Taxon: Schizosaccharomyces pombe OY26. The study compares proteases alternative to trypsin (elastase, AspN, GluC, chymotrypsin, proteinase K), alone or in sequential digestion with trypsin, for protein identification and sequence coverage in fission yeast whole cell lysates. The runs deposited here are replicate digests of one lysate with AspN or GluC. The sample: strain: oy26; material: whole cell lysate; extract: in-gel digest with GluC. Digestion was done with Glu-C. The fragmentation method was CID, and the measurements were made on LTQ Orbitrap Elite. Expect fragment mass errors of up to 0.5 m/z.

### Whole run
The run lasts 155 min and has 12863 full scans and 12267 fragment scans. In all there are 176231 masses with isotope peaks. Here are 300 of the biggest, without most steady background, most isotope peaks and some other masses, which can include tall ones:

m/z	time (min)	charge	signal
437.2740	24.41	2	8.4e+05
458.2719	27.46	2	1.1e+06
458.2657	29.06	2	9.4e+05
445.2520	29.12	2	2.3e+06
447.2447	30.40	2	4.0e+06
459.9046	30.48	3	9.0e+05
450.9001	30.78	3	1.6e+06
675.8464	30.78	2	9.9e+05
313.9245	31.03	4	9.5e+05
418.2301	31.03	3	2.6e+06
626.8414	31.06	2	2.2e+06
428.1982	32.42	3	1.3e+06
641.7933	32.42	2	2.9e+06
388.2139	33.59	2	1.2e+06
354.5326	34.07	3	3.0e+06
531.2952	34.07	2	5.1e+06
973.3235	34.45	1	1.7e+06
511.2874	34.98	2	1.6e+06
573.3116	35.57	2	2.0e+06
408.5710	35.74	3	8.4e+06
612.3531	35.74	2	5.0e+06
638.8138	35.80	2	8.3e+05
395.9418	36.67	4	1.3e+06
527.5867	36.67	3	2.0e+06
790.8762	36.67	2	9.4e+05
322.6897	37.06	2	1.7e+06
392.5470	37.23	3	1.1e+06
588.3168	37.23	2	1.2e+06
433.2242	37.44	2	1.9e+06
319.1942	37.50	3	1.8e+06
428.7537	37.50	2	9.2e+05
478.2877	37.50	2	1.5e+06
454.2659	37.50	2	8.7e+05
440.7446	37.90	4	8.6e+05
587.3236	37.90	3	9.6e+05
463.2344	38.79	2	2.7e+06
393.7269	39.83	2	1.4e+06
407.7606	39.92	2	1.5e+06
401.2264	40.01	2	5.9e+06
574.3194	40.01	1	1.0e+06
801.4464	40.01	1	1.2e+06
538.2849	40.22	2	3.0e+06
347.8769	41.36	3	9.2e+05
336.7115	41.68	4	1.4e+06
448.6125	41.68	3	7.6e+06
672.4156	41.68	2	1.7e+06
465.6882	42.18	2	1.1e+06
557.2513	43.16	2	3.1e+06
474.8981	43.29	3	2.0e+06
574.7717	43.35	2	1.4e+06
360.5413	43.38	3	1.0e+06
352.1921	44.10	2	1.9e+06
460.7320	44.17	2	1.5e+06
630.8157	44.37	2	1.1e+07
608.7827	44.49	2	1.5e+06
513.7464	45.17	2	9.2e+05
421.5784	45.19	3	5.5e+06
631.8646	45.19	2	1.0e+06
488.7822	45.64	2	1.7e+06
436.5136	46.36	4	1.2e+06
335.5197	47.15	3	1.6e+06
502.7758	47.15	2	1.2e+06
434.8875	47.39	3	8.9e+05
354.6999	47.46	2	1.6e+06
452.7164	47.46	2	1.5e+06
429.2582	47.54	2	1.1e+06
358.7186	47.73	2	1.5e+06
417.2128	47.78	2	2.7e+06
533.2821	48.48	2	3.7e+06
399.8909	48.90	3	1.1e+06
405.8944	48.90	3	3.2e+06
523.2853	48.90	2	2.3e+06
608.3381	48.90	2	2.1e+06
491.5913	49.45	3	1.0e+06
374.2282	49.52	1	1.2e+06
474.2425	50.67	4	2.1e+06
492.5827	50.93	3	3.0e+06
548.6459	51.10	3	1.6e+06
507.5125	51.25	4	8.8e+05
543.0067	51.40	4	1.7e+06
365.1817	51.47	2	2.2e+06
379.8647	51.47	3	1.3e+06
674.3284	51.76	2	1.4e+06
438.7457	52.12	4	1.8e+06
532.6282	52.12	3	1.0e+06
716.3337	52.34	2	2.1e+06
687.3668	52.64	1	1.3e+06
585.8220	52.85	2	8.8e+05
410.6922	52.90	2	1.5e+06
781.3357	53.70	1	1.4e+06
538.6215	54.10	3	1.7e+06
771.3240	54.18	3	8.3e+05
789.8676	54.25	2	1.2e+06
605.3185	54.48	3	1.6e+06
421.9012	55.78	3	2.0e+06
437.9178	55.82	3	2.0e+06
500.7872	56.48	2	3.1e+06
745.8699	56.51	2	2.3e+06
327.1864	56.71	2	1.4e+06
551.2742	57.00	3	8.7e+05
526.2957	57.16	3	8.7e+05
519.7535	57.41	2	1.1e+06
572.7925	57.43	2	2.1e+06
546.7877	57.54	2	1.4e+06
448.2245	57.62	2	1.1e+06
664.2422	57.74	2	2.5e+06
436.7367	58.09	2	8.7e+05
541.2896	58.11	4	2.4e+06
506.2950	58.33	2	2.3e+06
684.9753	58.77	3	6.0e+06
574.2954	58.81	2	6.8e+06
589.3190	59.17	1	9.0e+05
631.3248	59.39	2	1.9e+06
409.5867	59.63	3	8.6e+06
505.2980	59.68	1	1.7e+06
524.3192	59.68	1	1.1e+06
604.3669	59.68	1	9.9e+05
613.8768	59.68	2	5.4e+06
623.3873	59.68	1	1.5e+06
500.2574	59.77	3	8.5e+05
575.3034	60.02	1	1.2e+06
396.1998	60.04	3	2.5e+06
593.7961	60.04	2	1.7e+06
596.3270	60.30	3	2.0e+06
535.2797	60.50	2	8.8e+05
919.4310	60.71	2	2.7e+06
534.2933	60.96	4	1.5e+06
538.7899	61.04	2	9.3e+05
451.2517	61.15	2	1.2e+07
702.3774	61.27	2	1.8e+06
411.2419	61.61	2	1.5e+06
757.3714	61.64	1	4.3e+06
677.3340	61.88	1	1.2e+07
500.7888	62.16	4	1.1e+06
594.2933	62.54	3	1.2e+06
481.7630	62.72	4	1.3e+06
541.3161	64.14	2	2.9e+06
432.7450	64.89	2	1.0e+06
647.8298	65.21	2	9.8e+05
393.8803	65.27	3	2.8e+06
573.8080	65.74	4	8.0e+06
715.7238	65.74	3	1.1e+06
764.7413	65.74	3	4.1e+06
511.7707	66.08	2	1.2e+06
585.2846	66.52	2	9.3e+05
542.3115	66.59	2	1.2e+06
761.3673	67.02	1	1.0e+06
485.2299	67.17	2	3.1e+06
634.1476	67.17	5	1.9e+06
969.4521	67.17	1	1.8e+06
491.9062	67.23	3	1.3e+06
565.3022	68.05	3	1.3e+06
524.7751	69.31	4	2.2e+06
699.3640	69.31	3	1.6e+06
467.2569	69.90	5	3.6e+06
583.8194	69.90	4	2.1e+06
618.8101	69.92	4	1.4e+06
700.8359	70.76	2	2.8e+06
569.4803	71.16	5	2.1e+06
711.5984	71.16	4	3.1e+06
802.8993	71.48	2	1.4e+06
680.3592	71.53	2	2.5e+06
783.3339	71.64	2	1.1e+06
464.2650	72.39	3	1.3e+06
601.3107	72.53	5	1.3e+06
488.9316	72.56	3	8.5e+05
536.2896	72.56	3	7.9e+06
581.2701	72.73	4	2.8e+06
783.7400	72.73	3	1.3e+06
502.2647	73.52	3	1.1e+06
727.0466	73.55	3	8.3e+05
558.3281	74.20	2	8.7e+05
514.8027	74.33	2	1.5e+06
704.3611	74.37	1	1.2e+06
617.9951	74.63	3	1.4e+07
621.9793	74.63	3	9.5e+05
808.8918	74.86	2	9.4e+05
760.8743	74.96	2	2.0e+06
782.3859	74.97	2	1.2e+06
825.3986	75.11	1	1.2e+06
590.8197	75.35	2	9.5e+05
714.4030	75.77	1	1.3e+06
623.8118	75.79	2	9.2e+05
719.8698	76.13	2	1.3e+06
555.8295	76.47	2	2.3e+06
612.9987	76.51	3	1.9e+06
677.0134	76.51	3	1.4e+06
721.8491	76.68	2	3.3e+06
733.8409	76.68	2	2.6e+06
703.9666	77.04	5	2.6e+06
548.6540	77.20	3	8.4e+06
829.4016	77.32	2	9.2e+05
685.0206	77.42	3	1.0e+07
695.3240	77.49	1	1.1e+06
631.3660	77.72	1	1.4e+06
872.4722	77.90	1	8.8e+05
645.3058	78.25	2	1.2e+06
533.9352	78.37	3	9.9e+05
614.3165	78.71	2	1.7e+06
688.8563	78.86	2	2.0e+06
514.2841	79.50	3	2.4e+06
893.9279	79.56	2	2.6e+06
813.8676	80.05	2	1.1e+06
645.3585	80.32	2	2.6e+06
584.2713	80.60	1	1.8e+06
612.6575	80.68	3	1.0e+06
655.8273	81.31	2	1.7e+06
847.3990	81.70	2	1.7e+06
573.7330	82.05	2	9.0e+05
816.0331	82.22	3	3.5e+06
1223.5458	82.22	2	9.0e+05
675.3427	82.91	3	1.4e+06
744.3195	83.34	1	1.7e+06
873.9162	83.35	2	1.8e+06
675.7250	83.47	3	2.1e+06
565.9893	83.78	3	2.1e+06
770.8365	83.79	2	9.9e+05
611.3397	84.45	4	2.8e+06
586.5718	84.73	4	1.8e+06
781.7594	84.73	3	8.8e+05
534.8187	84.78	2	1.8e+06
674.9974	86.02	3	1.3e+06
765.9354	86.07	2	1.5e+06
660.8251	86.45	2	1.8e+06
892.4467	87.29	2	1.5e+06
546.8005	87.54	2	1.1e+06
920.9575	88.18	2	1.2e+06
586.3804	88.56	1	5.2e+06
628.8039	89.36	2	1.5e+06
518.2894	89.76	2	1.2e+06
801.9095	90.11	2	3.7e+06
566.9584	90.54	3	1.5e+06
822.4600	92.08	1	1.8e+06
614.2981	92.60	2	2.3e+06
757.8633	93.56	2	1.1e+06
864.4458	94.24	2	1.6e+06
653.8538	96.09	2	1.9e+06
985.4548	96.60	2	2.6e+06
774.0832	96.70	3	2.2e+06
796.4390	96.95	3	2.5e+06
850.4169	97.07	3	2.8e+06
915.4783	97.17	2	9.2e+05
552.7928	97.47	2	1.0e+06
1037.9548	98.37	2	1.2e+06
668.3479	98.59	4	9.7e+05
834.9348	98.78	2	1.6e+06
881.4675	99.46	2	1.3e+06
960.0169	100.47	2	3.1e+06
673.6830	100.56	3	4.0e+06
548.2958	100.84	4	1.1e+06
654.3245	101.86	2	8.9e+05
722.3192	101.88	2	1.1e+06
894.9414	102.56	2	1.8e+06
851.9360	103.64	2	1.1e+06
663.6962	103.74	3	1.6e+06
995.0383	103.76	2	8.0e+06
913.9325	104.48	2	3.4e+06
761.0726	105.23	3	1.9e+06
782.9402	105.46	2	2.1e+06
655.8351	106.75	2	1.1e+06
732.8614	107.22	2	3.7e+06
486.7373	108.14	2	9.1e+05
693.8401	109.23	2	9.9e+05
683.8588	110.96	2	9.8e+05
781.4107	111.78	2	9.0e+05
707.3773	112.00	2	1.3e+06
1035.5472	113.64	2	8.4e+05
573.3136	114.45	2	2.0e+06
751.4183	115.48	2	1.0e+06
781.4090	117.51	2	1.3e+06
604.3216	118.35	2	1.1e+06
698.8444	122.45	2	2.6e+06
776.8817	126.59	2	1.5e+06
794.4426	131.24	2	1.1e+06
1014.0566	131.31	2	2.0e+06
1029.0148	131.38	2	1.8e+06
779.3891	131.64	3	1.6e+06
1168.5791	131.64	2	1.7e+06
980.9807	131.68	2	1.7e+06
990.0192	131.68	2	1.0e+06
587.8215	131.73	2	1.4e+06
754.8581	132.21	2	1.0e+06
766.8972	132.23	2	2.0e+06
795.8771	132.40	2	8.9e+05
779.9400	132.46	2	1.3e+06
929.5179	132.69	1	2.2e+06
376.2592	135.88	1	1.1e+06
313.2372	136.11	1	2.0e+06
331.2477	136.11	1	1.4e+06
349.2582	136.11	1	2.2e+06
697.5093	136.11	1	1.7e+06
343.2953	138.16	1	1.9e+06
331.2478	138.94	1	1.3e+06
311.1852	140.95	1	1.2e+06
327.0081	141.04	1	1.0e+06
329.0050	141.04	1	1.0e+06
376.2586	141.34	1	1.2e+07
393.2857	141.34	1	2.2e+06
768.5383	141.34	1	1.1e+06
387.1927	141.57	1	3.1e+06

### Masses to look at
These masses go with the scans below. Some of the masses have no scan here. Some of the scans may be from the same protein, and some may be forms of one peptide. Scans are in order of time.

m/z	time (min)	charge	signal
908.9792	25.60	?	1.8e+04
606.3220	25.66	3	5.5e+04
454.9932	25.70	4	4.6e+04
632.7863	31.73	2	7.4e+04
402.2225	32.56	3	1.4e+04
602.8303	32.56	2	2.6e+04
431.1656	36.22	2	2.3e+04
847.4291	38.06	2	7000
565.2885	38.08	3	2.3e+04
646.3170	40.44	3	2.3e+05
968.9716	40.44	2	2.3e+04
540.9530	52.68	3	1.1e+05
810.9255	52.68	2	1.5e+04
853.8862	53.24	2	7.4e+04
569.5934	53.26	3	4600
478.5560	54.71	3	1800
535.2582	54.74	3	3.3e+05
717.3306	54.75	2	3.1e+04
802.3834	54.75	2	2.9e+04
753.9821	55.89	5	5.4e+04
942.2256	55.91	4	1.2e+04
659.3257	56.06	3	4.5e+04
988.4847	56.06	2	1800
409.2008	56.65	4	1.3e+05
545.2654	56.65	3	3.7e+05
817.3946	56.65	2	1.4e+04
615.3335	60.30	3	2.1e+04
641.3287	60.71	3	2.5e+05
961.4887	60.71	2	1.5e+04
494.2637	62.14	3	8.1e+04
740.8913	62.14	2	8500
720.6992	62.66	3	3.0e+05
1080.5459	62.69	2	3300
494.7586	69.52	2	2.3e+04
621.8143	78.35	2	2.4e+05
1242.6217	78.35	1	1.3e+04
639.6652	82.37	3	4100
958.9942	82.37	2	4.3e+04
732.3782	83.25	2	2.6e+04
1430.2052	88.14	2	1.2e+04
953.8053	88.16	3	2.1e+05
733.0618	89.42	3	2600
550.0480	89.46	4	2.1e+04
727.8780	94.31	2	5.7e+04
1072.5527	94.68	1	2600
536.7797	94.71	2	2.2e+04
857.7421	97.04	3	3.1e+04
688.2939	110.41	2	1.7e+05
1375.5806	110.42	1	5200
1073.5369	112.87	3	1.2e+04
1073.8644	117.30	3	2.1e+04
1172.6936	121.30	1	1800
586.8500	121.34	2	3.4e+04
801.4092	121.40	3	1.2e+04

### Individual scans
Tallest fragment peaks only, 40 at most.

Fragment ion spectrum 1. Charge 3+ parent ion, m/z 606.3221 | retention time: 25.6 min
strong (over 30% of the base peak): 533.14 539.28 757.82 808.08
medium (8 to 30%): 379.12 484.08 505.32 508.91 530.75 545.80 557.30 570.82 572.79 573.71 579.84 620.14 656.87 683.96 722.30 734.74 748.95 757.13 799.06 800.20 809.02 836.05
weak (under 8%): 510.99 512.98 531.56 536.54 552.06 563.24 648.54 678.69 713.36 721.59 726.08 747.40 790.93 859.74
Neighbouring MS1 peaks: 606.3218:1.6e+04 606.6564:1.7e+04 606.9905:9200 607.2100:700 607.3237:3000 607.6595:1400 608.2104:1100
Fragment assignments:
- y5, 505.32
- y6, 620.14
- y10^2, 536.54
- y12^2, 678.69
- y13^2, 722.30
- y14^2, 757.82
- y15^2, 808.08
- y15^3, 539.28
- y16^3, 572.79
- b10^2, 530.75
- b12^2, 656.87
- b15^2, 800.20
- b15-H2O^2, 790.93
Match: TTTASKRVSKHDKASAE
Reliability: 99%

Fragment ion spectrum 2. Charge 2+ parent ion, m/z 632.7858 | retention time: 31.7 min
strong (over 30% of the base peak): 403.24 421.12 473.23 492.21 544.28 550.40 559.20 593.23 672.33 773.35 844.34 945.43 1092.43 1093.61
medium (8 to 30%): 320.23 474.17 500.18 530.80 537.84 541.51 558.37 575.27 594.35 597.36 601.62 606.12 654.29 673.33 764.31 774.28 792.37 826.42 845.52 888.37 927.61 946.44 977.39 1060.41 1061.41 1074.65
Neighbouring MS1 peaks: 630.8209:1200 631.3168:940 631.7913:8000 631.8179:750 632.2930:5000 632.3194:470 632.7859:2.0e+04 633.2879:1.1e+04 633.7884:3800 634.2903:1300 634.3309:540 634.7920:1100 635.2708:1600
Fragment assignments:
- y4, 421.12
- y5, 492.21
- y6, 593.23
- y8, 792.37
- y10, 977.39
- y11, 1092.43
- b5, 473.23
- b6, 544.28
- b7, 672.33
- b8, 773.35
- b9, 844.34
- b10, 945.43
- b11, 1060.41
- b11^2, 530.80
- b12^2, 559.20
- y6-H2O, 575.27
- y11-H2O^2, 537.84
- b7-H2O, 654.29
- b9-H2O, 826.42
- y6 13C, 594.35
- b7 13C, 673.33
- b9 13C, 845.52
- b10 13C, 946.44
- b11 13C, 1061.41
- y11 13C, 1093.61
Match: TADGKAQTATDGE
Reliability: 99%

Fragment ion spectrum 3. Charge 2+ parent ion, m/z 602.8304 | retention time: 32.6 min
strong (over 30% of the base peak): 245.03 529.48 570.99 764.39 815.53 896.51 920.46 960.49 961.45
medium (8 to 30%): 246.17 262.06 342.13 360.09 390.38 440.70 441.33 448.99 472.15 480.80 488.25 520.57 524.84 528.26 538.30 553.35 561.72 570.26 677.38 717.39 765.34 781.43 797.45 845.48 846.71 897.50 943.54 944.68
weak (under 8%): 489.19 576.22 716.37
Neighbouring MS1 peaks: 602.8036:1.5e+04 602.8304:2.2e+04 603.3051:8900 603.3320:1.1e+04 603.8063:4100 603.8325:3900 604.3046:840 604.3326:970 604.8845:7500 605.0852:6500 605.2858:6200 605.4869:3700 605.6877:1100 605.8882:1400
Fragment assignments:
- y2, 262.06
- y6, 677.38
- y7, 764.39
- y9, 920.46
- y10^2, 524.84
- y11^2, 553.35
- b4, 342.13
- b5, 441.33
- b6, 528.26
- b8, 716.37
- b9, 815.53
- b10, 943.54
- b11^2, 529.48
- y2-NH3, 245.03
- y8-H2O, 845.48
- b9-H2O, 797.45
- y7 13C, 765.34
- b10 13C, 944.68
Match: VGKGVSSTVKNE
Reliability: 99%

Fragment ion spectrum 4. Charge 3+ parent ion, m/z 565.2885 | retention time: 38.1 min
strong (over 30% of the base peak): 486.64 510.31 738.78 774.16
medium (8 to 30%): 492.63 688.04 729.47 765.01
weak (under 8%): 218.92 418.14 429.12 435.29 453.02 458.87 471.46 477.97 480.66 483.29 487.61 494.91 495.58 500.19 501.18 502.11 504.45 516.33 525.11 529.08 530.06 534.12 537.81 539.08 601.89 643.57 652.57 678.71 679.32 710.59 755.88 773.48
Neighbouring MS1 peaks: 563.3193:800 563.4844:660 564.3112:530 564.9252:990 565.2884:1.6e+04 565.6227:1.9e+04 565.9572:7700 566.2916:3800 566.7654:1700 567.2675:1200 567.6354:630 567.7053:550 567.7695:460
Fragment assignments:
- y2, 218.92
- b6, 539.08
- b12^2, 537.81
- b14^2, 601.89
- b16^2, 688.04
- b17^2, 738.78
- b17^3, 492.63
- b18^2, 774.16
- b17-H2O^2, 729.47
- b18-H2O^2, 765.01
Match: HAAGTTKPAPAAGATATAE
Reliability: 99%

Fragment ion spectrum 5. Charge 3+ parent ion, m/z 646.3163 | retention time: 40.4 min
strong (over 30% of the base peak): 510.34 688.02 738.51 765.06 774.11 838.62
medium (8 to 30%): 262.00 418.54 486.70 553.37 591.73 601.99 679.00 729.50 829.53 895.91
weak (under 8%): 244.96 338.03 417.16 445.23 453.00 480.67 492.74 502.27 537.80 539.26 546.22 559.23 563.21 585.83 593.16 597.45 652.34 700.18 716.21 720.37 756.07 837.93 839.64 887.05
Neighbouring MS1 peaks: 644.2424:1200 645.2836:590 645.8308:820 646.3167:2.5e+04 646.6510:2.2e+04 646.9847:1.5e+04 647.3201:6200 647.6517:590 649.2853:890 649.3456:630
Against scan 4, the neutral mass is about 243.08 Da heavier. Recurring here: scan 4's b6, b12^2, b14^2, b16^2, b17^2 and b18^2.
Fragment assignments:
- y2, 262.00
- y5, 563.21
- b6, 539.26
- b9^2, 418.54
- b11^2, 502.27
- b12^2, 537.80
- b14^2, 601.99
- b15^2, 652.34
- b16^2, 688.02
- b17^2, 738.51
- b18^2, 774.11
- b19^2, 838.62
- b20^2, 895.91
- y4-NH3, 445.23
- y5-NH3, 546.22
- b16-H2O^2, 679.00
- b17-H2O^2, 729.50
- b18-H2O^2, 765.06
- y18^2 or b19-H2O^2, 829.53
Match: HAAGTTKPAPAAGATATAENE
Reliability: 99%

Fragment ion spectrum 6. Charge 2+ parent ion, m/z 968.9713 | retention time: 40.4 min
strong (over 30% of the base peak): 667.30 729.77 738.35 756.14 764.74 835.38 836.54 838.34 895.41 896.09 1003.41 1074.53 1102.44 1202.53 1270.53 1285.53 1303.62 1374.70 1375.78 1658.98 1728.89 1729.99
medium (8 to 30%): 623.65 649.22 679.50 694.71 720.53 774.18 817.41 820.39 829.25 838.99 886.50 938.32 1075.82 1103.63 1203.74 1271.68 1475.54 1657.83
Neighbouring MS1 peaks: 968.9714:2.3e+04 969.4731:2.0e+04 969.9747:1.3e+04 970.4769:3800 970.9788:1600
Same neutral mass as scan 5, in a different charge state and at about the same time. The peaks in common include that scan's b17^2, b19^2 and b20^2.
Fragment assignments:
- y12, 1102.44
- y14, 1270.53
- y19, 1728.89
- b7, 667.30
- b9, 835.38
- b11, 1003.41
- b12, 1074.53
- b14, 1202.53
- b15, 1303.62
- b16, 1374.70
- b17^2, 738.35
- b19^2, 838.34
- b20^2, 895.41
- y18-H2O^2, 820.39
- b7-H2O, 649.22
- b9-H2O, 817.41
- b20-H2O^2, 886.50
- y18 or b19-H2O, 1657.83
- b9 13C, 836.54
- y12 13C, 1103.63
- y14 13C, 1271.68
- b16 13C, 1375.78
- y19 13C, 1729.99
Match: HAAGTTKPAPAAGATATAENE
Reliability: 99%

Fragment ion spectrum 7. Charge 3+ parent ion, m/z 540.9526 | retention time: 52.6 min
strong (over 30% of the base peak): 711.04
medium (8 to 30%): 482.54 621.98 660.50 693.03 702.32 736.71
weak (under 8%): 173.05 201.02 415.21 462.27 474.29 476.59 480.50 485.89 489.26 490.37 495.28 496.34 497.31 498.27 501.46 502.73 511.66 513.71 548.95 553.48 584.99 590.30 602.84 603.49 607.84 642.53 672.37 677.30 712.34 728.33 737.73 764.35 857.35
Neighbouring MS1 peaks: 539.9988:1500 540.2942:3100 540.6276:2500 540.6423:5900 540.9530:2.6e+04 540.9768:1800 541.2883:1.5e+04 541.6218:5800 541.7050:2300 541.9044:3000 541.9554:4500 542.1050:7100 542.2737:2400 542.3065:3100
Against scan 3, the neutral mass is about 416.19 Da heavier. Recurring here: that scan's y6, y7 and y11^2.
Fragment assignments:
- y4, 489.26
- y5, 590.30
- y6, 677.30
- y7, 764.35
- y11^2, 553.48
- y12^2, 602.84
- y13^2, 660.50
- y14^2, 711.04
- b2, 201.02
- b5-H2O, 498.27
- a2, 173.05
- y14-NH3^2 or y14-H2O^2, 702.32
- y4 13C, 490.37
Match: TVTDVGKGVSSTVKNE
Reliability: 99%

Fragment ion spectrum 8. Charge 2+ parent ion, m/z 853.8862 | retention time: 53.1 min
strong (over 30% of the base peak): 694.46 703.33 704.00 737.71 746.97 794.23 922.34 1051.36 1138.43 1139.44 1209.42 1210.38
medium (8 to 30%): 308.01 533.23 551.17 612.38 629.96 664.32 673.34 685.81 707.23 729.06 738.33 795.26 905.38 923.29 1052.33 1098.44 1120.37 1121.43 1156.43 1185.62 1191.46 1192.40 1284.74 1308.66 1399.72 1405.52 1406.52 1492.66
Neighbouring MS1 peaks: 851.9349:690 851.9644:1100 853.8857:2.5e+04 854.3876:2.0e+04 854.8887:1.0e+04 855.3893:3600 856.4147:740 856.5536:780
Fragment assignments:
- y2, 308.01
- y4, 551.17
- y5, 707.23
- y6, 794.23
- y7, 922.34
- y8, 1051.36
- y9, 1138.43
- y10, 1209.42
- y11, 1308.66
- y12, 1405.52
- y12^2, 703.33
- y13, 1492.66
- y13^2, 746.97
- b11, 1156.43
- b12, 1284.74
- b13, 1399.72
- y7-NH3, 905.38
- y9-H2O, 1120.37
- y9-NH3, 1121.43
- y10-H2O, 1191.46
- y10-NH3, 1192.40
- y12-H2O^2, 694.46
- y6 13C, 795.26
- y7 13C, 923.29
- y8 13C, 1052.33
- y9 13C, 1139.44
- y10 13C, 1210.38
- y12 13C, 1406.52
Match: LTSPVASEQSRQDC[Carbamidomethyl]E
Reliability: 99%

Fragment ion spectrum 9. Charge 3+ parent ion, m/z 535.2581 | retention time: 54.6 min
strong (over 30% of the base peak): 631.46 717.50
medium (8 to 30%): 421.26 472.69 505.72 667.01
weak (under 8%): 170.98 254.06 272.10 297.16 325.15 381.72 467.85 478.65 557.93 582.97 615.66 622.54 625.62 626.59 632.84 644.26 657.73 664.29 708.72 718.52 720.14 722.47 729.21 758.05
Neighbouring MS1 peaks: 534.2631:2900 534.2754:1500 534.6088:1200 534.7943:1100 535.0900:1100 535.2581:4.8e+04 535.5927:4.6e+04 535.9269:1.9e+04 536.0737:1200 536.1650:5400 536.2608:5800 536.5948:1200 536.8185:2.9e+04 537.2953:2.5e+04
Fragment assignments:
- y8^2, 467.85
- y11^2, 631.46
- y11^3, 421.26
- y12^2, 667.01
- y13^2, 717.50
- b2, 170.98
- y13-H2O^3, 472.69
- y14-H2O^2, 758.05
- y14-H2O^3, 505.72
- b4-H2O, 325.15
Match: AVTAPTETAHDFSKE
Reliability: 99%

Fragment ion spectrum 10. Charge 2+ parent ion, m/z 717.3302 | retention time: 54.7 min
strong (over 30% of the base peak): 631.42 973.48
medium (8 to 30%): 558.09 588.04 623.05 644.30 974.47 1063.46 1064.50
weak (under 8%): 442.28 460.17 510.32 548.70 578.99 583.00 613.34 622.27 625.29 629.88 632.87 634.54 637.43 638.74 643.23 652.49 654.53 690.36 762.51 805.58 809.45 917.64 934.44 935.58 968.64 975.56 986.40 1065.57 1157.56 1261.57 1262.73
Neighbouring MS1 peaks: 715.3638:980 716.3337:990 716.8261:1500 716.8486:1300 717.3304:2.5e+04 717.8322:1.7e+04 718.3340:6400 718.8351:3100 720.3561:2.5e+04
Fragment assignments:
- y4, 510.32
- y5, 625.29
- y8, 934.44
- y9, 1063.46
- y11, 1261.57
- y11^2, 631.42
- b8, 809.45
- a7 or b12^2, 644.30
- y8 13C, 935.58
Match: TAPTETAHDFSKE
Reliability: 99%

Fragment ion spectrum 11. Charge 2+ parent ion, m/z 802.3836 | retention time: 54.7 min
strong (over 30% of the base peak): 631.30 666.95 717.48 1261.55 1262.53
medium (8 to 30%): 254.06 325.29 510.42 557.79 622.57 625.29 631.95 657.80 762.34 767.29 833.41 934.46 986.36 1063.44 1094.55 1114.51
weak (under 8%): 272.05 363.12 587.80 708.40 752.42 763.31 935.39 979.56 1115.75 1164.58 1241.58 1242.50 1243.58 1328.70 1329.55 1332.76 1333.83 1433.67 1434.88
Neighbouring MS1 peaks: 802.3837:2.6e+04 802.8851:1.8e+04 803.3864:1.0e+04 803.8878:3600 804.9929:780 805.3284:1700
Same neutral mass as scan 9, in a different charge state and at about the same time. Recurring here: that scan's y11^2, y12^2 and y13^2.
Fragment assignments:
- y3, 363.12
- y4, 510.42
- y5, 625.29
- y6, 762.34
- y7, 833.41
- y8, 934.46
- y9, 1063.44
- y10, 1164.58
- y11, 1261.55
- y11^2, 631.30
- y12, 1332.76
- y12^2, 666.95
- y13, 1433.67
- y13^2, 717.48
- y14^2, 767.29
- b3, 272.05
- b10, 979.56
- b11, 1094.55
- b12, 1241.58
- b13, 1328.70
- y11-H2O, 1243.58
- y11-H2O^2, 622.57
- y12-H2O^2, 657.80
- y13-H2O^2, 708.40
- b3-H2O, 254.06
- b4-H2O, 325.29
- y6 13C, 763.31
- y8 13C, 935.39
- y11 13C, 1262.53
- b13 13C, 1329.55
- y12 13C, 1333.83
Match: AVTAPTETAHDFSKE
Reliability: 99%

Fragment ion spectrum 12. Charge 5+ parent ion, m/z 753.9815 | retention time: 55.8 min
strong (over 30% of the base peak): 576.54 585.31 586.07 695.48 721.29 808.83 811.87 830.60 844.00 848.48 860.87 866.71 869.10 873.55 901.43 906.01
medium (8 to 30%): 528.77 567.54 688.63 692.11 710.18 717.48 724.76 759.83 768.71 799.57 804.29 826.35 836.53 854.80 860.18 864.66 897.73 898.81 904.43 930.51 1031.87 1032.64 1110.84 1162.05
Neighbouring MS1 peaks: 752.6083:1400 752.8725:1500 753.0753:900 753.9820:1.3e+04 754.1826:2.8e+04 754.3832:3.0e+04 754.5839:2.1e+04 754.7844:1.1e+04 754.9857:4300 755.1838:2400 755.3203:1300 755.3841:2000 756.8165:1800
Fragment assignments:
- y9, 930.51
- y14^2, 710.18
- y22^3, 724.76
- y27^3, 866.71
- y28^3, 904.43
- b12^2, 528.77
- b13^2, 585.31
- b10-H2O or b28^3, 836.53
Match: SKHAAGSGSATTIPSPGSATTKPTPGSATTKPTPVSATEE
Reliability: 60%

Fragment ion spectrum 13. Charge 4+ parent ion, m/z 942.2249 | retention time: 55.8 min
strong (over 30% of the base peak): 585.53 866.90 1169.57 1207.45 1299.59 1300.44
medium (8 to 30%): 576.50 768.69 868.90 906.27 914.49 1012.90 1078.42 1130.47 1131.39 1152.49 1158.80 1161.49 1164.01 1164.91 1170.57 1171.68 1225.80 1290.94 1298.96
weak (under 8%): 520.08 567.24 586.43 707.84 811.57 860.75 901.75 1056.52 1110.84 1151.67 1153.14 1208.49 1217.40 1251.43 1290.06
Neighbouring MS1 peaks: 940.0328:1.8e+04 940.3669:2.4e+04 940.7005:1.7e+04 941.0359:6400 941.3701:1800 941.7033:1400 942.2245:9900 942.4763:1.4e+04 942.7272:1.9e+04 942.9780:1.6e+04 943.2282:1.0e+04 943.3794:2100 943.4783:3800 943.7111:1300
Fragment assignments:
- y24^2, 1158.80
- y25^2, 1207.45
- y27^2, 1299.59
- y27^3, 866.90
- b12, 1056.52
- b13, 1169.57
- b13^2, 585.53
- b38^3, 1164.01
- y27-H2O^2, 1290.06
- b13-H2O, 1151.67
- b13-NH3, 1152.49
- y23^2 or b37^3, 1130.47
- b13 13C, 1170.57
Match: SKHAAGSGSATTIPSPGSATTKPTPGSATTKPTPVSATEE
Reliability: 60%

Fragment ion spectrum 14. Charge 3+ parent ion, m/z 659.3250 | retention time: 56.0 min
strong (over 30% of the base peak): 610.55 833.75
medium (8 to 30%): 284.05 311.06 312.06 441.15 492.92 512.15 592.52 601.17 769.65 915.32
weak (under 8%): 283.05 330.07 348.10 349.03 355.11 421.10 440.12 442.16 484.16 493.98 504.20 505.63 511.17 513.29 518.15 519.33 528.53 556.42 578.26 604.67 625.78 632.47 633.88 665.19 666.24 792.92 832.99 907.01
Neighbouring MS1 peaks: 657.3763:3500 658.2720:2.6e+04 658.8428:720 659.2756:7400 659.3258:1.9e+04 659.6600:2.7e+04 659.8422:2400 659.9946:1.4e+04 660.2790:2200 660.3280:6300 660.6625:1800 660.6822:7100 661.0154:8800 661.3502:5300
Fragment assignments:
- y2, 311.06
- y5, 665.19
- b4, 504.20
- b8^2, 492.92
- b10^2, 592.52
- b13^2, 769.65
- b14^2, 833.75
- b15^2, 915.32
- b15^3, 610.55
- y3-H2O, 421.10
- y5 13C, 666.24
Match: RFAEQPVRAQQPEQYE
Reliability: 99%

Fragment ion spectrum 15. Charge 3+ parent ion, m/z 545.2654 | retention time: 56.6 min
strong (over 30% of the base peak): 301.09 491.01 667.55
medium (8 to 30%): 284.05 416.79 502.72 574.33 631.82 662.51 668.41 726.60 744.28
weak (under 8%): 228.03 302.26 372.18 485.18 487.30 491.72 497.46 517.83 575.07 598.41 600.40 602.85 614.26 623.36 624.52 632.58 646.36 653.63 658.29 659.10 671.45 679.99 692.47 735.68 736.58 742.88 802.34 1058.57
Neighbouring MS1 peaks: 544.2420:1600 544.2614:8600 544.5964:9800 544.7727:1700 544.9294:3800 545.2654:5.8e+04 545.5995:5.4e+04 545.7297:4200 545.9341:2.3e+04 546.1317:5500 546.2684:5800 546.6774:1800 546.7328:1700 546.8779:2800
Fragment assignments:
- y5, 646.36
- y7^2, 416.79
- y9^2, 517.83
- y10^2, 574.33
- y11^2, 631.82
- y12^2, 667.55
- y13^3, 491.01
- b2, 301.09
- b3, 372.18
- b4, 487.30
- b5, 600.40
- b7, 802.34
- b12^2, 679.99
- b2-NH3, 284.05
- b13^2 or y6-NH3, 744.28
Match: YHADLSDADRITKE
Reliability: 99%

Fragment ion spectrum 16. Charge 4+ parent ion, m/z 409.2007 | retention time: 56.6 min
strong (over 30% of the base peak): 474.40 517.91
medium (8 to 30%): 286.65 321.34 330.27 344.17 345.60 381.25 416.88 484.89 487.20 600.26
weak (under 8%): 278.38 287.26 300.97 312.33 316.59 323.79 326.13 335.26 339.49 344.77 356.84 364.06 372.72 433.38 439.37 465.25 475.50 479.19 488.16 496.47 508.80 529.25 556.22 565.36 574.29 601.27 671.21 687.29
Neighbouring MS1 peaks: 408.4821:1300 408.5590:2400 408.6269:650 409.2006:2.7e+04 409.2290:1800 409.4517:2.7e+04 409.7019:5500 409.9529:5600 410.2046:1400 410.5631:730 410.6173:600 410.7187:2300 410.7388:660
The same neutral mass as scan 15, in a different charge state and at about the same time. The peaks in common include scan 15's b4, b5, y7^2, y9^2 and y10^2.
Fragment assignments:
- y6^2, 381.25
- y7^2, 416.88
- y8^2, 474.40
- y9^2, 517.91
- y9^3, 345.60
- y10^2, 574.29
- b4, 487.20
- b5, 600.26
- b6, 687.29
- a3 or b6^2, 344.17
- b4 13C, 488.16
- b5 13C, 601.27
Match: YHADLSDADRITKE
Reliability: 99%

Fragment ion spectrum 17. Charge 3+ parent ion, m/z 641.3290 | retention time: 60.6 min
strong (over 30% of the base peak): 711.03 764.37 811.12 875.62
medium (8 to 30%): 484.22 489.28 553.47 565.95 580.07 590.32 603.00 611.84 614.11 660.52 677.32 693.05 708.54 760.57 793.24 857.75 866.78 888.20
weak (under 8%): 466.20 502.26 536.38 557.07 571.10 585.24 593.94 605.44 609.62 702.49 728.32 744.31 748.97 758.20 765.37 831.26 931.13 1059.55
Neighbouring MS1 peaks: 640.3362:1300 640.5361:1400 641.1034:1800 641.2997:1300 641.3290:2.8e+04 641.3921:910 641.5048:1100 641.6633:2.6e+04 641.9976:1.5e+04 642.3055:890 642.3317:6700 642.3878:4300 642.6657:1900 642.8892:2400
Relative to scan 7, the neutral mass is about 301.13 Da heavier. The peaks in common include that scan's y4, y5, y6, y7, y11^2, y12^2, y13^2 and y14^2. Shifted by that mass: scan 7's b2 to 502.26 (b5 here).
Fragment assignments:
- y4, 489.28
- y5, 590.32
- y6, 677.32
- y7, 764.37
- y11^2, 553.47
- y12^2, 603.00
- y13^2, 660.52
- y14^2, 711.03
- y15^2, 760.57
- y16^2, 811.12
- y17^2, 875.62
- b5, 502.26
- b11, 1059.55
- b12^2, 580.07
- b18^2, 888.20
- y12-H2O^2, 593.94
- b5-H2O, 484.22
- b6-H2O, 585.24
- b15-H2O^2, 708.54
- y7 13C, 765.37
Match: ATETVTDVGKGVSSTVKNE
Reliability: 99%

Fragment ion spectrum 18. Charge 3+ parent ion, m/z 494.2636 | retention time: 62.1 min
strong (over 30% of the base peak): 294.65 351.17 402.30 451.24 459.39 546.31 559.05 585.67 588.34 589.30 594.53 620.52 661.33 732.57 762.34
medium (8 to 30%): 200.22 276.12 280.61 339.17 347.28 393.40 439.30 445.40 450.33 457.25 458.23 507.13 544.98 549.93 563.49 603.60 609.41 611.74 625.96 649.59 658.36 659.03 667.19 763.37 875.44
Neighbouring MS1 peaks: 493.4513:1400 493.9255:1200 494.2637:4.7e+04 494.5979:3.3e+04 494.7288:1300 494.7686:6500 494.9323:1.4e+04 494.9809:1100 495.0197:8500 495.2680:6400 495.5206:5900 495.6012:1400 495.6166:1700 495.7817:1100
Fragment assignments:
- y2, 276.12
- y3, 347.28
- y5, 546.31
- y6, 661.33
- y7, 762.34
- y8, 875.44
- y9^2, 507.13
- y10^2, 563.49
- y11^2, 620.52
- b11^2, 603.60
- b12^3, 445.40
- y4-H2O, 457.25
- y4-NH3, 458.23
- b3-NH3, 339.17
- b4-H2O, 451.24
- b5-H2O, 588.34
- b8-H2O^2, 459.39
- b10-H2O^2, 559.05
- b11-H2O^2, 594.53
- b12-H2O^2, 658.36
- y7 13C, 763.37
Match: QLNLHLTDAQAKE
Reliability: 99%

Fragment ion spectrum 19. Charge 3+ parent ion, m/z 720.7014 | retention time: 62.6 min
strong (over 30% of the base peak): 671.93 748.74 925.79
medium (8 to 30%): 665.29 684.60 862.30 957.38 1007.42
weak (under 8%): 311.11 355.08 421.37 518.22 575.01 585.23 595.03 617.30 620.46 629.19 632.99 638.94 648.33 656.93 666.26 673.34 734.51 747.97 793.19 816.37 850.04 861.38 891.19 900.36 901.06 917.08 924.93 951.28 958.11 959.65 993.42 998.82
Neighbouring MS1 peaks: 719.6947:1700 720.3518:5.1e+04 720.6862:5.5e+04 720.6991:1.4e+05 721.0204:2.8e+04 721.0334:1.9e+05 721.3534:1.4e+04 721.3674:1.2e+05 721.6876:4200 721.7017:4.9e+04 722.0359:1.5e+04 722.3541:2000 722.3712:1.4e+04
Against scan 14, this peptide measures about 184.13 Da heavier. Recurring here: that scan's y2 and y5. Shifted by that mass, divided by the ion's charge: scan 14's b8^2 to 585.23 (b10^2 here), b10^2 to 684.60 (b12^2 here), b13^2 to 861.38 (b15^2 here), b14^2 to 925.79 (b16^2 here), b15^2 to 1007.42 (b17^2 here).
Fragment assignments:
- y2, 311.11
- y5, 665.29
- y6, 793.19
- b10^2, 585.23
- b12^2, 684.60
- b13^2, 748.74
- b15^2, 861.38
- b16^2, 925.79
- b17^2, 1007.42
- b17^3, 671.93
- y5 13C, 666.26
Match: IARFAEQPVRAQQPEQYE
Reliability: 99%

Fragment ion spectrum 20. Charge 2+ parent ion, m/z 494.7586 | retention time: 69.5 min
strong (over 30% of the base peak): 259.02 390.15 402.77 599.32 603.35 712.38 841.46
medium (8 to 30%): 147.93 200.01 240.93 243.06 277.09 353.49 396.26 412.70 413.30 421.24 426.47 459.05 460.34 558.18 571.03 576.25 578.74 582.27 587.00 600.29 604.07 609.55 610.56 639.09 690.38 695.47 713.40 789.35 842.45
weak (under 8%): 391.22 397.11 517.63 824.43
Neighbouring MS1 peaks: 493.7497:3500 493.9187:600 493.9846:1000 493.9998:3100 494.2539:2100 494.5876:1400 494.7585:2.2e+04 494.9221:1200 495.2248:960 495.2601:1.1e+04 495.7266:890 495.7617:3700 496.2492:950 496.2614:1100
Fragment assignments:
- y1, 147.93
- y2, 277.09
- y3, 390.15
- y4, 576.25
- y5, 690.38
- y6, 789.35
- b2, 200.01
- b4, 413.30
- b5, 599.32
- b6, 712.38
- b7, 841.46
- b7^2, 421.24
- b4-NH3, 396.26
- b5-NH3, 582.27
- b6-NH3, 695.47
- b7-NH3, 824.43
- y3 13C, 391.22
- b5 13C, 600.29
- b6 13C, 713.40
- b7 13C, 842.45
Match: AKVNWLEE
Reliability: 99%

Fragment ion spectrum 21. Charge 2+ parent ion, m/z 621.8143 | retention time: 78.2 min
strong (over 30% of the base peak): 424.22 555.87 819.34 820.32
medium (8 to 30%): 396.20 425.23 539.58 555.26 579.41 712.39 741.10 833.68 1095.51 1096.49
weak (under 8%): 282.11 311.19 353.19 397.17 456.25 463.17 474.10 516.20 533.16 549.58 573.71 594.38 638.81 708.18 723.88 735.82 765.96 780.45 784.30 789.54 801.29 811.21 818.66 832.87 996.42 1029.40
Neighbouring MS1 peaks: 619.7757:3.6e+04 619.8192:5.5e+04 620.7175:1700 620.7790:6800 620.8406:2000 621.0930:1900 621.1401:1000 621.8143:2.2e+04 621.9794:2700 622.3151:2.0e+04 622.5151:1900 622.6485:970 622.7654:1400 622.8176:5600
Fragment assignments:
- y4, 463.17
- y8, 819.34
- y10, 1029.40
- b4, 311.19
- b5, 424.22
- b9, 780.45
- b11, 996.42
- b12, 1095.51
- y5-H2O, 516.20
- y8-H2O, 801.29
- a5, 396.20
- a7, 594.38
- b5 13C, 425.23
- y8 13C, 820.32
- b12 13C, 1096.49
Match: AAAPIPTSADTVE
Reliability: 99%

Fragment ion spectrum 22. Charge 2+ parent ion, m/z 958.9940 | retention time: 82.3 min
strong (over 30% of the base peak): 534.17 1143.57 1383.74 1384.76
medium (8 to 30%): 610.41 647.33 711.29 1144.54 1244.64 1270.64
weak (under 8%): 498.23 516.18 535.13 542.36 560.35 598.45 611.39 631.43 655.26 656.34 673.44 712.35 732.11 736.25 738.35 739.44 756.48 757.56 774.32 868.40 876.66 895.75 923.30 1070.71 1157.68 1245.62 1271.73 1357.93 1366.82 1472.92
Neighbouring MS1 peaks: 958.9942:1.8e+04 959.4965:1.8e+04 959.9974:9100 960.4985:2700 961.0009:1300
Fragment assignments:
- y5, 534.17
- y6, 647.33
- y11, 1143.57
- y12, 1244.64
- y14, 1472.92
- b6, 560.35
- b7, 673.44
- b8, 774.32
- b12, 1157.68
- b13, 1270.64
- b14, 1383.74
- y5-H2O, 516.18
- b6-H2O, 542.36
- b7-H2O, 655.26
- b8-H2O, 756.48
- b14-NH3, 1366.82
- y5 13C, 535.13
- y11 13C, 1144.54
- y12 13C, 1245.62
- b13 13C, 1271.73
- b14 13C, 1384.76
Match: TSANADITPKASLLPSTTE
Reliability: 90%

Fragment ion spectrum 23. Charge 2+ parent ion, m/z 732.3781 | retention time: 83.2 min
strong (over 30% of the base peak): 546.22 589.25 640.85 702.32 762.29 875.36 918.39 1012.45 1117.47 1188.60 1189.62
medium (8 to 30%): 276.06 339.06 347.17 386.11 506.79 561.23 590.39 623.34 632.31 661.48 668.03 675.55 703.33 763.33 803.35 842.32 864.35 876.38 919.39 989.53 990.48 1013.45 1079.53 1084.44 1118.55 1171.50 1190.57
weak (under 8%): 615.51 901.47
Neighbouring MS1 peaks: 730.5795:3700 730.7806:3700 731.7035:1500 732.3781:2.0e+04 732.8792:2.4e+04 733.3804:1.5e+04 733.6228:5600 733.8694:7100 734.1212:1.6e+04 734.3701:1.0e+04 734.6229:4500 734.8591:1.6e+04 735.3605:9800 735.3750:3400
Against scan 18, this peptide measures about 17.03 Da lighter. The peaks in common include scan 18's y2, y3, y5, y7, y8 and y9^2.
Fragment assignments:
- y2, 276.06
- y3, 347.17
- y5, 546.22
- y7, 762.29
- y8, 875.36
- y9, 1012.45
- y9^2, 506.79
- b3, 339.06
- b5, 589.25
- b6, 702.32
- b7, 803.35
- b8, 918.39
- b9, 989.53
- b10, 1117.47
- b11, 1188.60
- y12-H2O^2, 668.03
- b8-NH3, 901.47
- b11-NH3, 1171.50
- a5, 561.23
- b5 13C, 590.39
- b6 13C, 703.33
- y7 13C, 763.33
- y8 13C, 876.38
- b8 13C, 919.39
- b9 13C, 990.48
- y9 13C, 1013.45
- b10 13C, 1118.55
- b11 13C, 1189.62
Match: [Gln->pyro-Glu]-QLNLHLTDAQAKE
Reliability: 99%

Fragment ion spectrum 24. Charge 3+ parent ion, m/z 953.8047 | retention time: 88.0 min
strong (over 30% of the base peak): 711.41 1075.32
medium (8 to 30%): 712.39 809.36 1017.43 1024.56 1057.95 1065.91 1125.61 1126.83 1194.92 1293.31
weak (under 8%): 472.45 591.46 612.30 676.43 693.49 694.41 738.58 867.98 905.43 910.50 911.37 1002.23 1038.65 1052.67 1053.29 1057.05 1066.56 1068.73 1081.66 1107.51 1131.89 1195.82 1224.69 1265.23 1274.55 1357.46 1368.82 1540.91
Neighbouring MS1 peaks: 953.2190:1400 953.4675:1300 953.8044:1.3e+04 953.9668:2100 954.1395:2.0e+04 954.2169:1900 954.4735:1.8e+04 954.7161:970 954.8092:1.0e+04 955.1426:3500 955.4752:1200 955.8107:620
Fragment assignments:
- y7, 809.36
- y8, 910.50
- y12, 1224.69
- y21^2, 1075.32
- y22^2, 1131.89
- b7, 711.41
- b10, 1038.65
- b13, 1368.82
- b24^2, 1194.92
- y11-H2O, 1107.51
- y21-H2O^2, 1065.91
- y25-H2O^2, 1265.23
- b7-H2O, 693.49
- b7-NH3, 694.41
- b22-H2O^2, 1052.67
- y20-H2O^2 or b21-H2O^2, 1017.43
- y11 or b11, 1125.61
- b7 13C, 712.39
- y8 13C, 911.37
Match: VNVPSTIPTESENPVAVGGTTAEHPVQE
Reliability: 90%

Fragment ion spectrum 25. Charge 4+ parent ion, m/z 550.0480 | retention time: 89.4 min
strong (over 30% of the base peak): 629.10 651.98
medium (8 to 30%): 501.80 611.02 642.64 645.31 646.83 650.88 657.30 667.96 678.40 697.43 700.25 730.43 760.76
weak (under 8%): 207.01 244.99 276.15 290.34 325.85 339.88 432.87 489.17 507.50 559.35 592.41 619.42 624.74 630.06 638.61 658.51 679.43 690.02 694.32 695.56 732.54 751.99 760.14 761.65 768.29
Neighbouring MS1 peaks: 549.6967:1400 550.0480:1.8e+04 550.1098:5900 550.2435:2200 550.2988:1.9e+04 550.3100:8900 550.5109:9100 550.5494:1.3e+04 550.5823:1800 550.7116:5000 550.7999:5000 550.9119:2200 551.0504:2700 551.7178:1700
Fragment assignments:
- y2, 244.99
- y10^2, 611.02
- y16^3, 657.30
- y17^3, 700.25
- b6, 678.40
- b7^2, 432.87
- b12^2, 732.54
- b16^3, 651.98
- y12^2 or b13^2, 760.76
- b6 13C, 679.43
Match: VERPPVWIMRQAGRYLPE
Reliability: 99%

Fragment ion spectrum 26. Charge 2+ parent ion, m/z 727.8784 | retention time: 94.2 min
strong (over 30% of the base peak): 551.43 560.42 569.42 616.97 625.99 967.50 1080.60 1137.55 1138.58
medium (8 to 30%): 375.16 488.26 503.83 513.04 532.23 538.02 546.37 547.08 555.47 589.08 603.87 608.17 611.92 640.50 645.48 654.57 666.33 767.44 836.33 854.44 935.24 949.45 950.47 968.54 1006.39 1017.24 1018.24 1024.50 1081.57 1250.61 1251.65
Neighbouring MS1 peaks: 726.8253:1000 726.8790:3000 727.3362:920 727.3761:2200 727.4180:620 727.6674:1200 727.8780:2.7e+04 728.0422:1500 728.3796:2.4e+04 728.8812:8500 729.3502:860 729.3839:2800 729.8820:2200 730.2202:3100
Fragment assignments:
- y4, 375.16
- y5, 488.26
- b6, 551.43
- b7, 666.33
- b8, 767.44
- b9, 854.44
- b10, 967.50
- b11, 1080.60
- b12, 1137.55
- b12^2, 569.42
- b13, 1250.61
- b13^2, 625.99
- b9-H2O, 836.33
- b10-H2O, 949.45
- b10-H2O 13C, 950.47
- b10 13C, 968.54
- b11 13C, 1081.57
- b12 13C, 1138.58
- b13 13C, 1251.65
Match: AGATHIDTSILGIGE
Reliability: 99%

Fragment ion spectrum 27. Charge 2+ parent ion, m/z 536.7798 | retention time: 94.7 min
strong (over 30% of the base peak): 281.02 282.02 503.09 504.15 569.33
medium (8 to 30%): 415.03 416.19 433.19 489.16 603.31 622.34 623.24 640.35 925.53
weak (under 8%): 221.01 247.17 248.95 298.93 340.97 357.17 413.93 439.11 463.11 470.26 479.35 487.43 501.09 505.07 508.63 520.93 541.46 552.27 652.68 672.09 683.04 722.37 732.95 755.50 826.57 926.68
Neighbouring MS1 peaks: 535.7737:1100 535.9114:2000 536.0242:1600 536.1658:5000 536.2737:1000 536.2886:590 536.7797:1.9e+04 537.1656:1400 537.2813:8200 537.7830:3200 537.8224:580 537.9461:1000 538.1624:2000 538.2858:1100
Fragment assignments:
- y2, 247.17
- y4, 433.19
- y5, 504.15
- y6, 603.31
- b3, 357.17
- b4, 470.26
- b5, 569.33
- b6, 640.35
- b7, 755.50
- b8, 826.57
- b9, 925.53
- b5-NH3, 552.27
- b6-H2O, 622.34
- y5 13C, 505.07
- b9 13C, 926.68
Match: LENLVADAVE
Reliability: 99%

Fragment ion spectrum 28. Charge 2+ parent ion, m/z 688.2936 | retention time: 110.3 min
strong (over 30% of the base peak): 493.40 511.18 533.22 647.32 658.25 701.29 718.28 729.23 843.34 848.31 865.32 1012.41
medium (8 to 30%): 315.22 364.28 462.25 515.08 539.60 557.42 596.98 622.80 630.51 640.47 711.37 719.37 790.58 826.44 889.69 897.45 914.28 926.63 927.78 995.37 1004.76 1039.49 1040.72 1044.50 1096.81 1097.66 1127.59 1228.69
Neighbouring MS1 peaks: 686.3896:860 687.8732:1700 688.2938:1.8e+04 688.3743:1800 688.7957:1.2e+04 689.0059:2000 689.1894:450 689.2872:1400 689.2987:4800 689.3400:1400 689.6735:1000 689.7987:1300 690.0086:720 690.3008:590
Fragment assignments:
- y3, 364.28
- y4, 511.18
- y5, 658.25
- y6, 729.23
- y7, 843.34
- y8, 914.28
- b3, 315.22
- b4, 462.25
- b5, 533.22
- b6, 647.32
- b7, 718.28
- b8, 865.32
- b9, 1012.41
- b10, 1127.59
- y6-H2O, 711.37
- y9-NH3, 1044.50
- b5-H2O, 515.08
- b7-NH3, 701.29
- b8-NH3, 848.31
- b9-NH3, 995.37
- b7 13C, 719.37
Match: GEQFANAFFDTE
Reliability: 99%

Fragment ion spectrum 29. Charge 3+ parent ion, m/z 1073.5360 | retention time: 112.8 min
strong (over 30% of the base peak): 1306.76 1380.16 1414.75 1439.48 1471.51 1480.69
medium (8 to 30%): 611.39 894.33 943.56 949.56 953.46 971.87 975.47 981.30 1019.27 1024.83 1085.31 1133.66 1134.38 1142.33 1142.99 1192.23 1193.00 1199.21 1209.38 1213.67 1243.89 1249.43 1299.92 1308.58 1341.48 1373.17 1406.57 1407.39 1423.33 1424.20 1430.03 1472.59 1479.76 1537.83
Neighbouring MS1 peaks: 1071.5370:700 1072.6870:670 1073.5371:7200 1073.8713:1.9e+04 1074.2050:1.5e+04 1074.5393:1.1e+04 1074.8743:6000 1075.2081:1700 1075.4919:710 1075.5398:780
Fragment assignments:
- y17^2, 975.47
- y19^2, 1085.31
- y24^2, 1341.48
- b9, 953.46
- b11, 1213.67
- b21^2, 1142.99
- b22^2, 1192.23
- b23^2, 1249.43
- b25^2, 1380.16
- b26^2, 1423.33
- b27^2, 1479.76
- b28^3, 1024.83
- y20^2 or b21-H2O^2, 1133.66
Match: TIKPPMNGNPYGPNPSDFLSRVNNFSIIE
Reliability: 90%

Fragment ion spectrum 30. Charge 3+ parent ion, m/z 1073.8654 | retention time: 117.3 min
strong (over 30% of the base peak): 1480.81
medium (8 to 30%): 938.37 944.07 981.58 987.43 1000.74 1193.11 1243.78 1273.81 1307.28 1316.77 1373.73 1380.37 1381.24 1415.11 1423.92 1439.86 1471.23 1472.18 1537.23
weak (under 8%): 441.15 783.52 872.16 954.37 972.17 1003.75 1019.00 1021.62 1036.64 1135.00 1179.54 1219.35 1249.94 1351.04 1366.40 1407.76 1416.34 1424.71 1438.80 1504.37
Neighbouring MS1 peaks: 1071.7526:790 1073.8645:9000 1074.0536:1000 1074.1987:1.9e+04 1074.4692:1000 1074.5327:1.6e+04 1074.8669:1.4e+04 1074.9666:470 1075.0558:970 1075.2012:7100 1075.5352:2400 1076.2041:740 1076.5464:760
Fragment assignments:
- y12, 1438.80
- y18^2, 1003.75
- y22^2, 1219.35
- b7, 783.52
- b9, 954.37
- b19^2, 1021.62
- b23^2, 1249.94
- b25^2, 1380.37
- b26^2, 1423.92
- b27^3, 987.43
- b28^2, 1537.23
- y11-H2O, 1273.81
- b27-H2O^2, 1471.23
- b26-H2O^2 or b26-NH3^2, 1415.11
Match: TIKPPMN[Deamidated]GNPYGPNPSDFLSRVNNFSIIE
Reliability: 60%
Not ruled out: TIKPPMNGNPYGPNPSDFLSRVN[Deamidated]NFSIIE - 5%; TIKPPMNGN[Deamidated]PYGPNPSDFLSRVNNFSIIE - 5%

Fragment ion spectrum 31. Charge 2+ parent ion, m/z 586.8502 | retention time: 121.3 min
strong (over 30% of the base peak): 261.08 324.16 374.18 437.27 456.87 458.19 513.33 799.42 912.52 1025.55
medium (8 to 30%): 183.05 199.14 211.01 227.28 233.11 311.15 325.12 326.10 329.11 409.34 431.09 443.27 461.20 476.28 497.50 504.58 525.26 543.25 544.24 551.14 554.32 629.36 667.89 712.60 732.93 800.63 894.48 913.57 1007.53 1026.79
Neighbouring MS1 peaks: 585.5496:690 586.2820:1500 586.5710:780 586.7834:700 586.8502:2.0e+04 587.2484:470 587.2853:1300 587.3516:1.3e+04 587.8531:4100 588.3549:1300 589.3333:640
Fragment assignments:
- y7, 799.42
- y8, 912.52
- b4, 461.20
- b9, 1025.55
- b4-H2O, 443.27
- b9-H2O, 1007.53
- a2, 233.11
- y2 or b2, 261.08
- y3 or b3, 374.18
- b8-H2O or y8-H2O, 894.48
- y8 13C, 913.57
Match: IFISQPILLE
Reliability: 98%

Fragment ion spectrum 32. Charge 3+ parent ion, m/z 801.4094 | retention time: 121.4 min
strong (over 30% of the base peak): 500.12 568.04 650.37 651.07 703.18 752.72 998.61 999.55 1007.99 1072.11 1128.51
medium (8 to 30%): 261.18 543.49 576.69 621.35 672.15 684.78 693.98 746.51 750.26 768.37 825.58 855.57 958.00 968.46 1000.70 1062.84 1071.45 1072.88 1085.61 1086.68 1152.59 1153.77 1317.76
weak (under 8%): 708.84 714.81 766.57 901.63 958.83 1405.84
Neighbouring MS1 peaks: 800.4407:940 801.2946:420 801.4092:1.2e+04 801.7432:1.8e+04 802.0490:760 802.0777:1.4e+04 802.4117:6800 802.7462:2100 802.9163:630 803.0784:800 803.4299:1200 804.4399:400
Fragment assignments: none
Match: unassigned

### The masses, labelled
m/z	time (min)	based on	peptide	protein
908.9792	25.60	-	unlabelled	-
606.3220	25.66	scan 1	TTTASKRVSKHDKASAE	SPAC8C9.04
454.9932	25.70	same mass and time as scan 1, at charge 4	TTTASKRVSKHDKASAE	SPAC8C9.04
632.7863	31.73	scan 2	TADGKAQTATDGE	SPAC8C9.04
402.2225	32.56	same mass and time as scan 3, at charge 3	VGKGVSSTVKNE	SPAC8C9.04
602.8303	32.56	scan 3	VGKGVSSTVKNE	SPAC8C9.04
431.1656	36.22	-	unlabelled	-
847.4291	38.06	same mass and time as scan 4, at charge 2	HAAGTTKPAPAAGATATAE	SPAC8C9.04
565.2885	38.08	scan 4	HAAGTTKPAPAAGATATAE	SPAC8C9.04
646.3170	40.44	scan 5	HAAGTTKPAPAAGATATAENE	SPAC8C9.04
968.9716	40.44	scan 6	HAAGTTKPAPAAGATATAENE	SPAC8C9.04
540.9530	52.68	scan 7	TVTDVGKGVSSTVKNE	SPAC8C9.04
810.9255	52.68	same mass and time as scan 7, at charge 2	TVTDVGKGVSSTVKNE	SPAC8C9.04
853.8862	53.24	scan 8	LTSPVASEQSRQDC[Carbamidomethyl]E	lys4
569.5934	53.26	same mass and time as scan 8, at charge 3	LTSPVASEQSRQDC[Carbamidomethyl]E	lys4
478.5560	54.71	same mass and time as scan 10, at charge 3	TAPTETAHDFSKE	SPAC8C9.04
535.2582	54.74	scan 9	AVTAPTETAHDFSKE	SPAC8C9.04
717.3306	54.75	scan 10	TAPTETAHDFSKE	SPAC8C9.04
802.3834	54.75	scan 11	AVTAPTETAHDFSKE	SPAC8C9.04
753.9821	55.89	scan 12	SKHAAGSGSATTIPSPGSATTKPTPGSATTKPTPVSATEE (uncertain)	SPAC8C9.04, if the peptide is right
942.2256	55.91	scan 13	SKHAAGSGSATTIPSPGSATTKPTPGSATTKPTPVSATEE (uncertain)	SPAC8C9.04, if the peptide is right
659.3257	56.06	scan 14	RFAEQPVRAQQPEQYE	SPAC8C9.04
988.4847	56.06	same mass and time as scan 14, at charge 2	RFAEQPVRAQQPEQYE	SPAC8C9.04
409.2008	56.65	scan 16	YHADLSDADRITKE	lys4
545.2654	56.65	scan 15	YHADLSDADRITKE	lys4
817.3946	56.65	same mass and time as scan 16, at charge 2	YHADLSDADRITKE	lys4
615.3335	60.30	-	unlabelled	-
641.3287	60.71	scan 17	ATETVTDVGKGVSSTVKNE	SPAC8C9.04
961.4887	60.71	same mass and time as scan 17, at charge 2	ATETVTDVGKGVSSTVKNE	SPAC8C9.04
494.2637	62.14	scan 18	QLNLHLTDAQAKE	lys4
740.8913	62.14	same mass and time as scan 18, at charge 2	QLNLHLTDAQAKE	lys4
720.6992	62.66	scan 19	IARFAEQPVRAQQPEQYE	SPAC8C9.04
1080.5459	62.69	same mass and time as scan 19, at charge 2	IARFAEQPVRAQQPEQYE	SPAC8C9.04
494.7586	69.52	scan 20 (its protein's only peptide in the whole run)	AKVNWLEE	cox13 (rests on one peptide)
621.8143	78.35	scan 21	AAAPIPTSADTVE	SPAC8C9.04
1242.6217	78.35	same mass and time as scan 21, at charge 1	AAAPIPTSADTVE	SPAC8C9.04
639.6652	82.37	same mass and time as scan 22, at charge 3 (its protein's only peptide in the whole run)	TSANADITPKASLLPSTTE	SPAC15E1.04 (rests on one peptide)
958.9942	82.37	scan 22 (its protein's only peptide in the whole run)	TSANADITPKASLLPSTTE	SPAC15E1.04 (rests on one peptide)
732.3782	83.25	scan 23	[Gln->pyro-Glu]-QLNLHLTDAQAKE	lys4
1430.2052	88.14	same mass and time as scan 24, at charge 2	VNVPSTIPTESENPVAVGGTTAEHPVQE	SPAC8C9.04
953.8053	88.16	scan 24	VNVPSTIPTESENPVAVGGTTAEHPVQE	SPAC8C9.04
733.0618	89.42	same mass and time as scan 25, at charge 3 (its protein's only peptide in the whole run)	VERPPVWIMRQAGRYLPE	hem12 (rests on one peptide)
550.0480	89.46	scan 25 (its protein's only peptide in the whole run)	VERPPVWIMRQAGRYLPE	hem12 (rests on one peptide)
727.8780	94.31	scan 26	AGATHIDTSILGIGE	lys4
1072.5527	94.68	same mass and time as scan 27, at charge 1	LENLVADAVE	lys4
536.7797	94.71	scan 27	LENLVADAVE	lys4
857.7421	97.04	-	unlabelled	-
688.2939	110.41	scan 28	GEQFANAFFDTE	lys4
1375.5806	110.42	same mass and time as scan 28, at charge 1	GEQFANAFFDTE	lys4
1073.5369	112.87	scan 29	TIKPPMNGNPYGPNPSDFLSRVNNFSIIE	lys4
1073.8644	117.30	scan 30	TIKPPMN[Deamidated]GNPYGPNPSDFLSRVNNFSIIE (uncertain)	lys4, if the peptide is right
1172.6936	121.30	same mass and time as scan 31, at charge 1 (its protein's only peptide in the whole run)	IFISQPILLE	dis2 (rests on one peptide)
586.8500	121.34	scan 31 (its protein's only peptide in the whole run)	IFISQPILLE	dis2 (rests on one peptide)
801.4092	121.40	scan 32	unlabelled	-

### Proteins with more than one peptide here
- Scans 1, 2, 3, 4, 5, 6, 7, 9, 10, 11, 14, 17, 19, 21 and 24: 13 peptides of Meiotically up-regulated protein C8C9.04 (SPAC8C9.04, O14273). These scans cover residues 378-395, 402-480, 541-553 and 594-627 of its 647 residues. Scans 12 and 13 may belong here too.
- Scans 8, 15, 16, 18, 23, 26, 27, 28 and 29: 7 peptides of Homocitrate synthase, mitochondrial (lys4, Q9Y823). These scans cover residues 11-39, 45-56, 75-89, 242-256, 290-299, 364-376 and 402-415 of its 418 residues. Scan 30 may belong here too.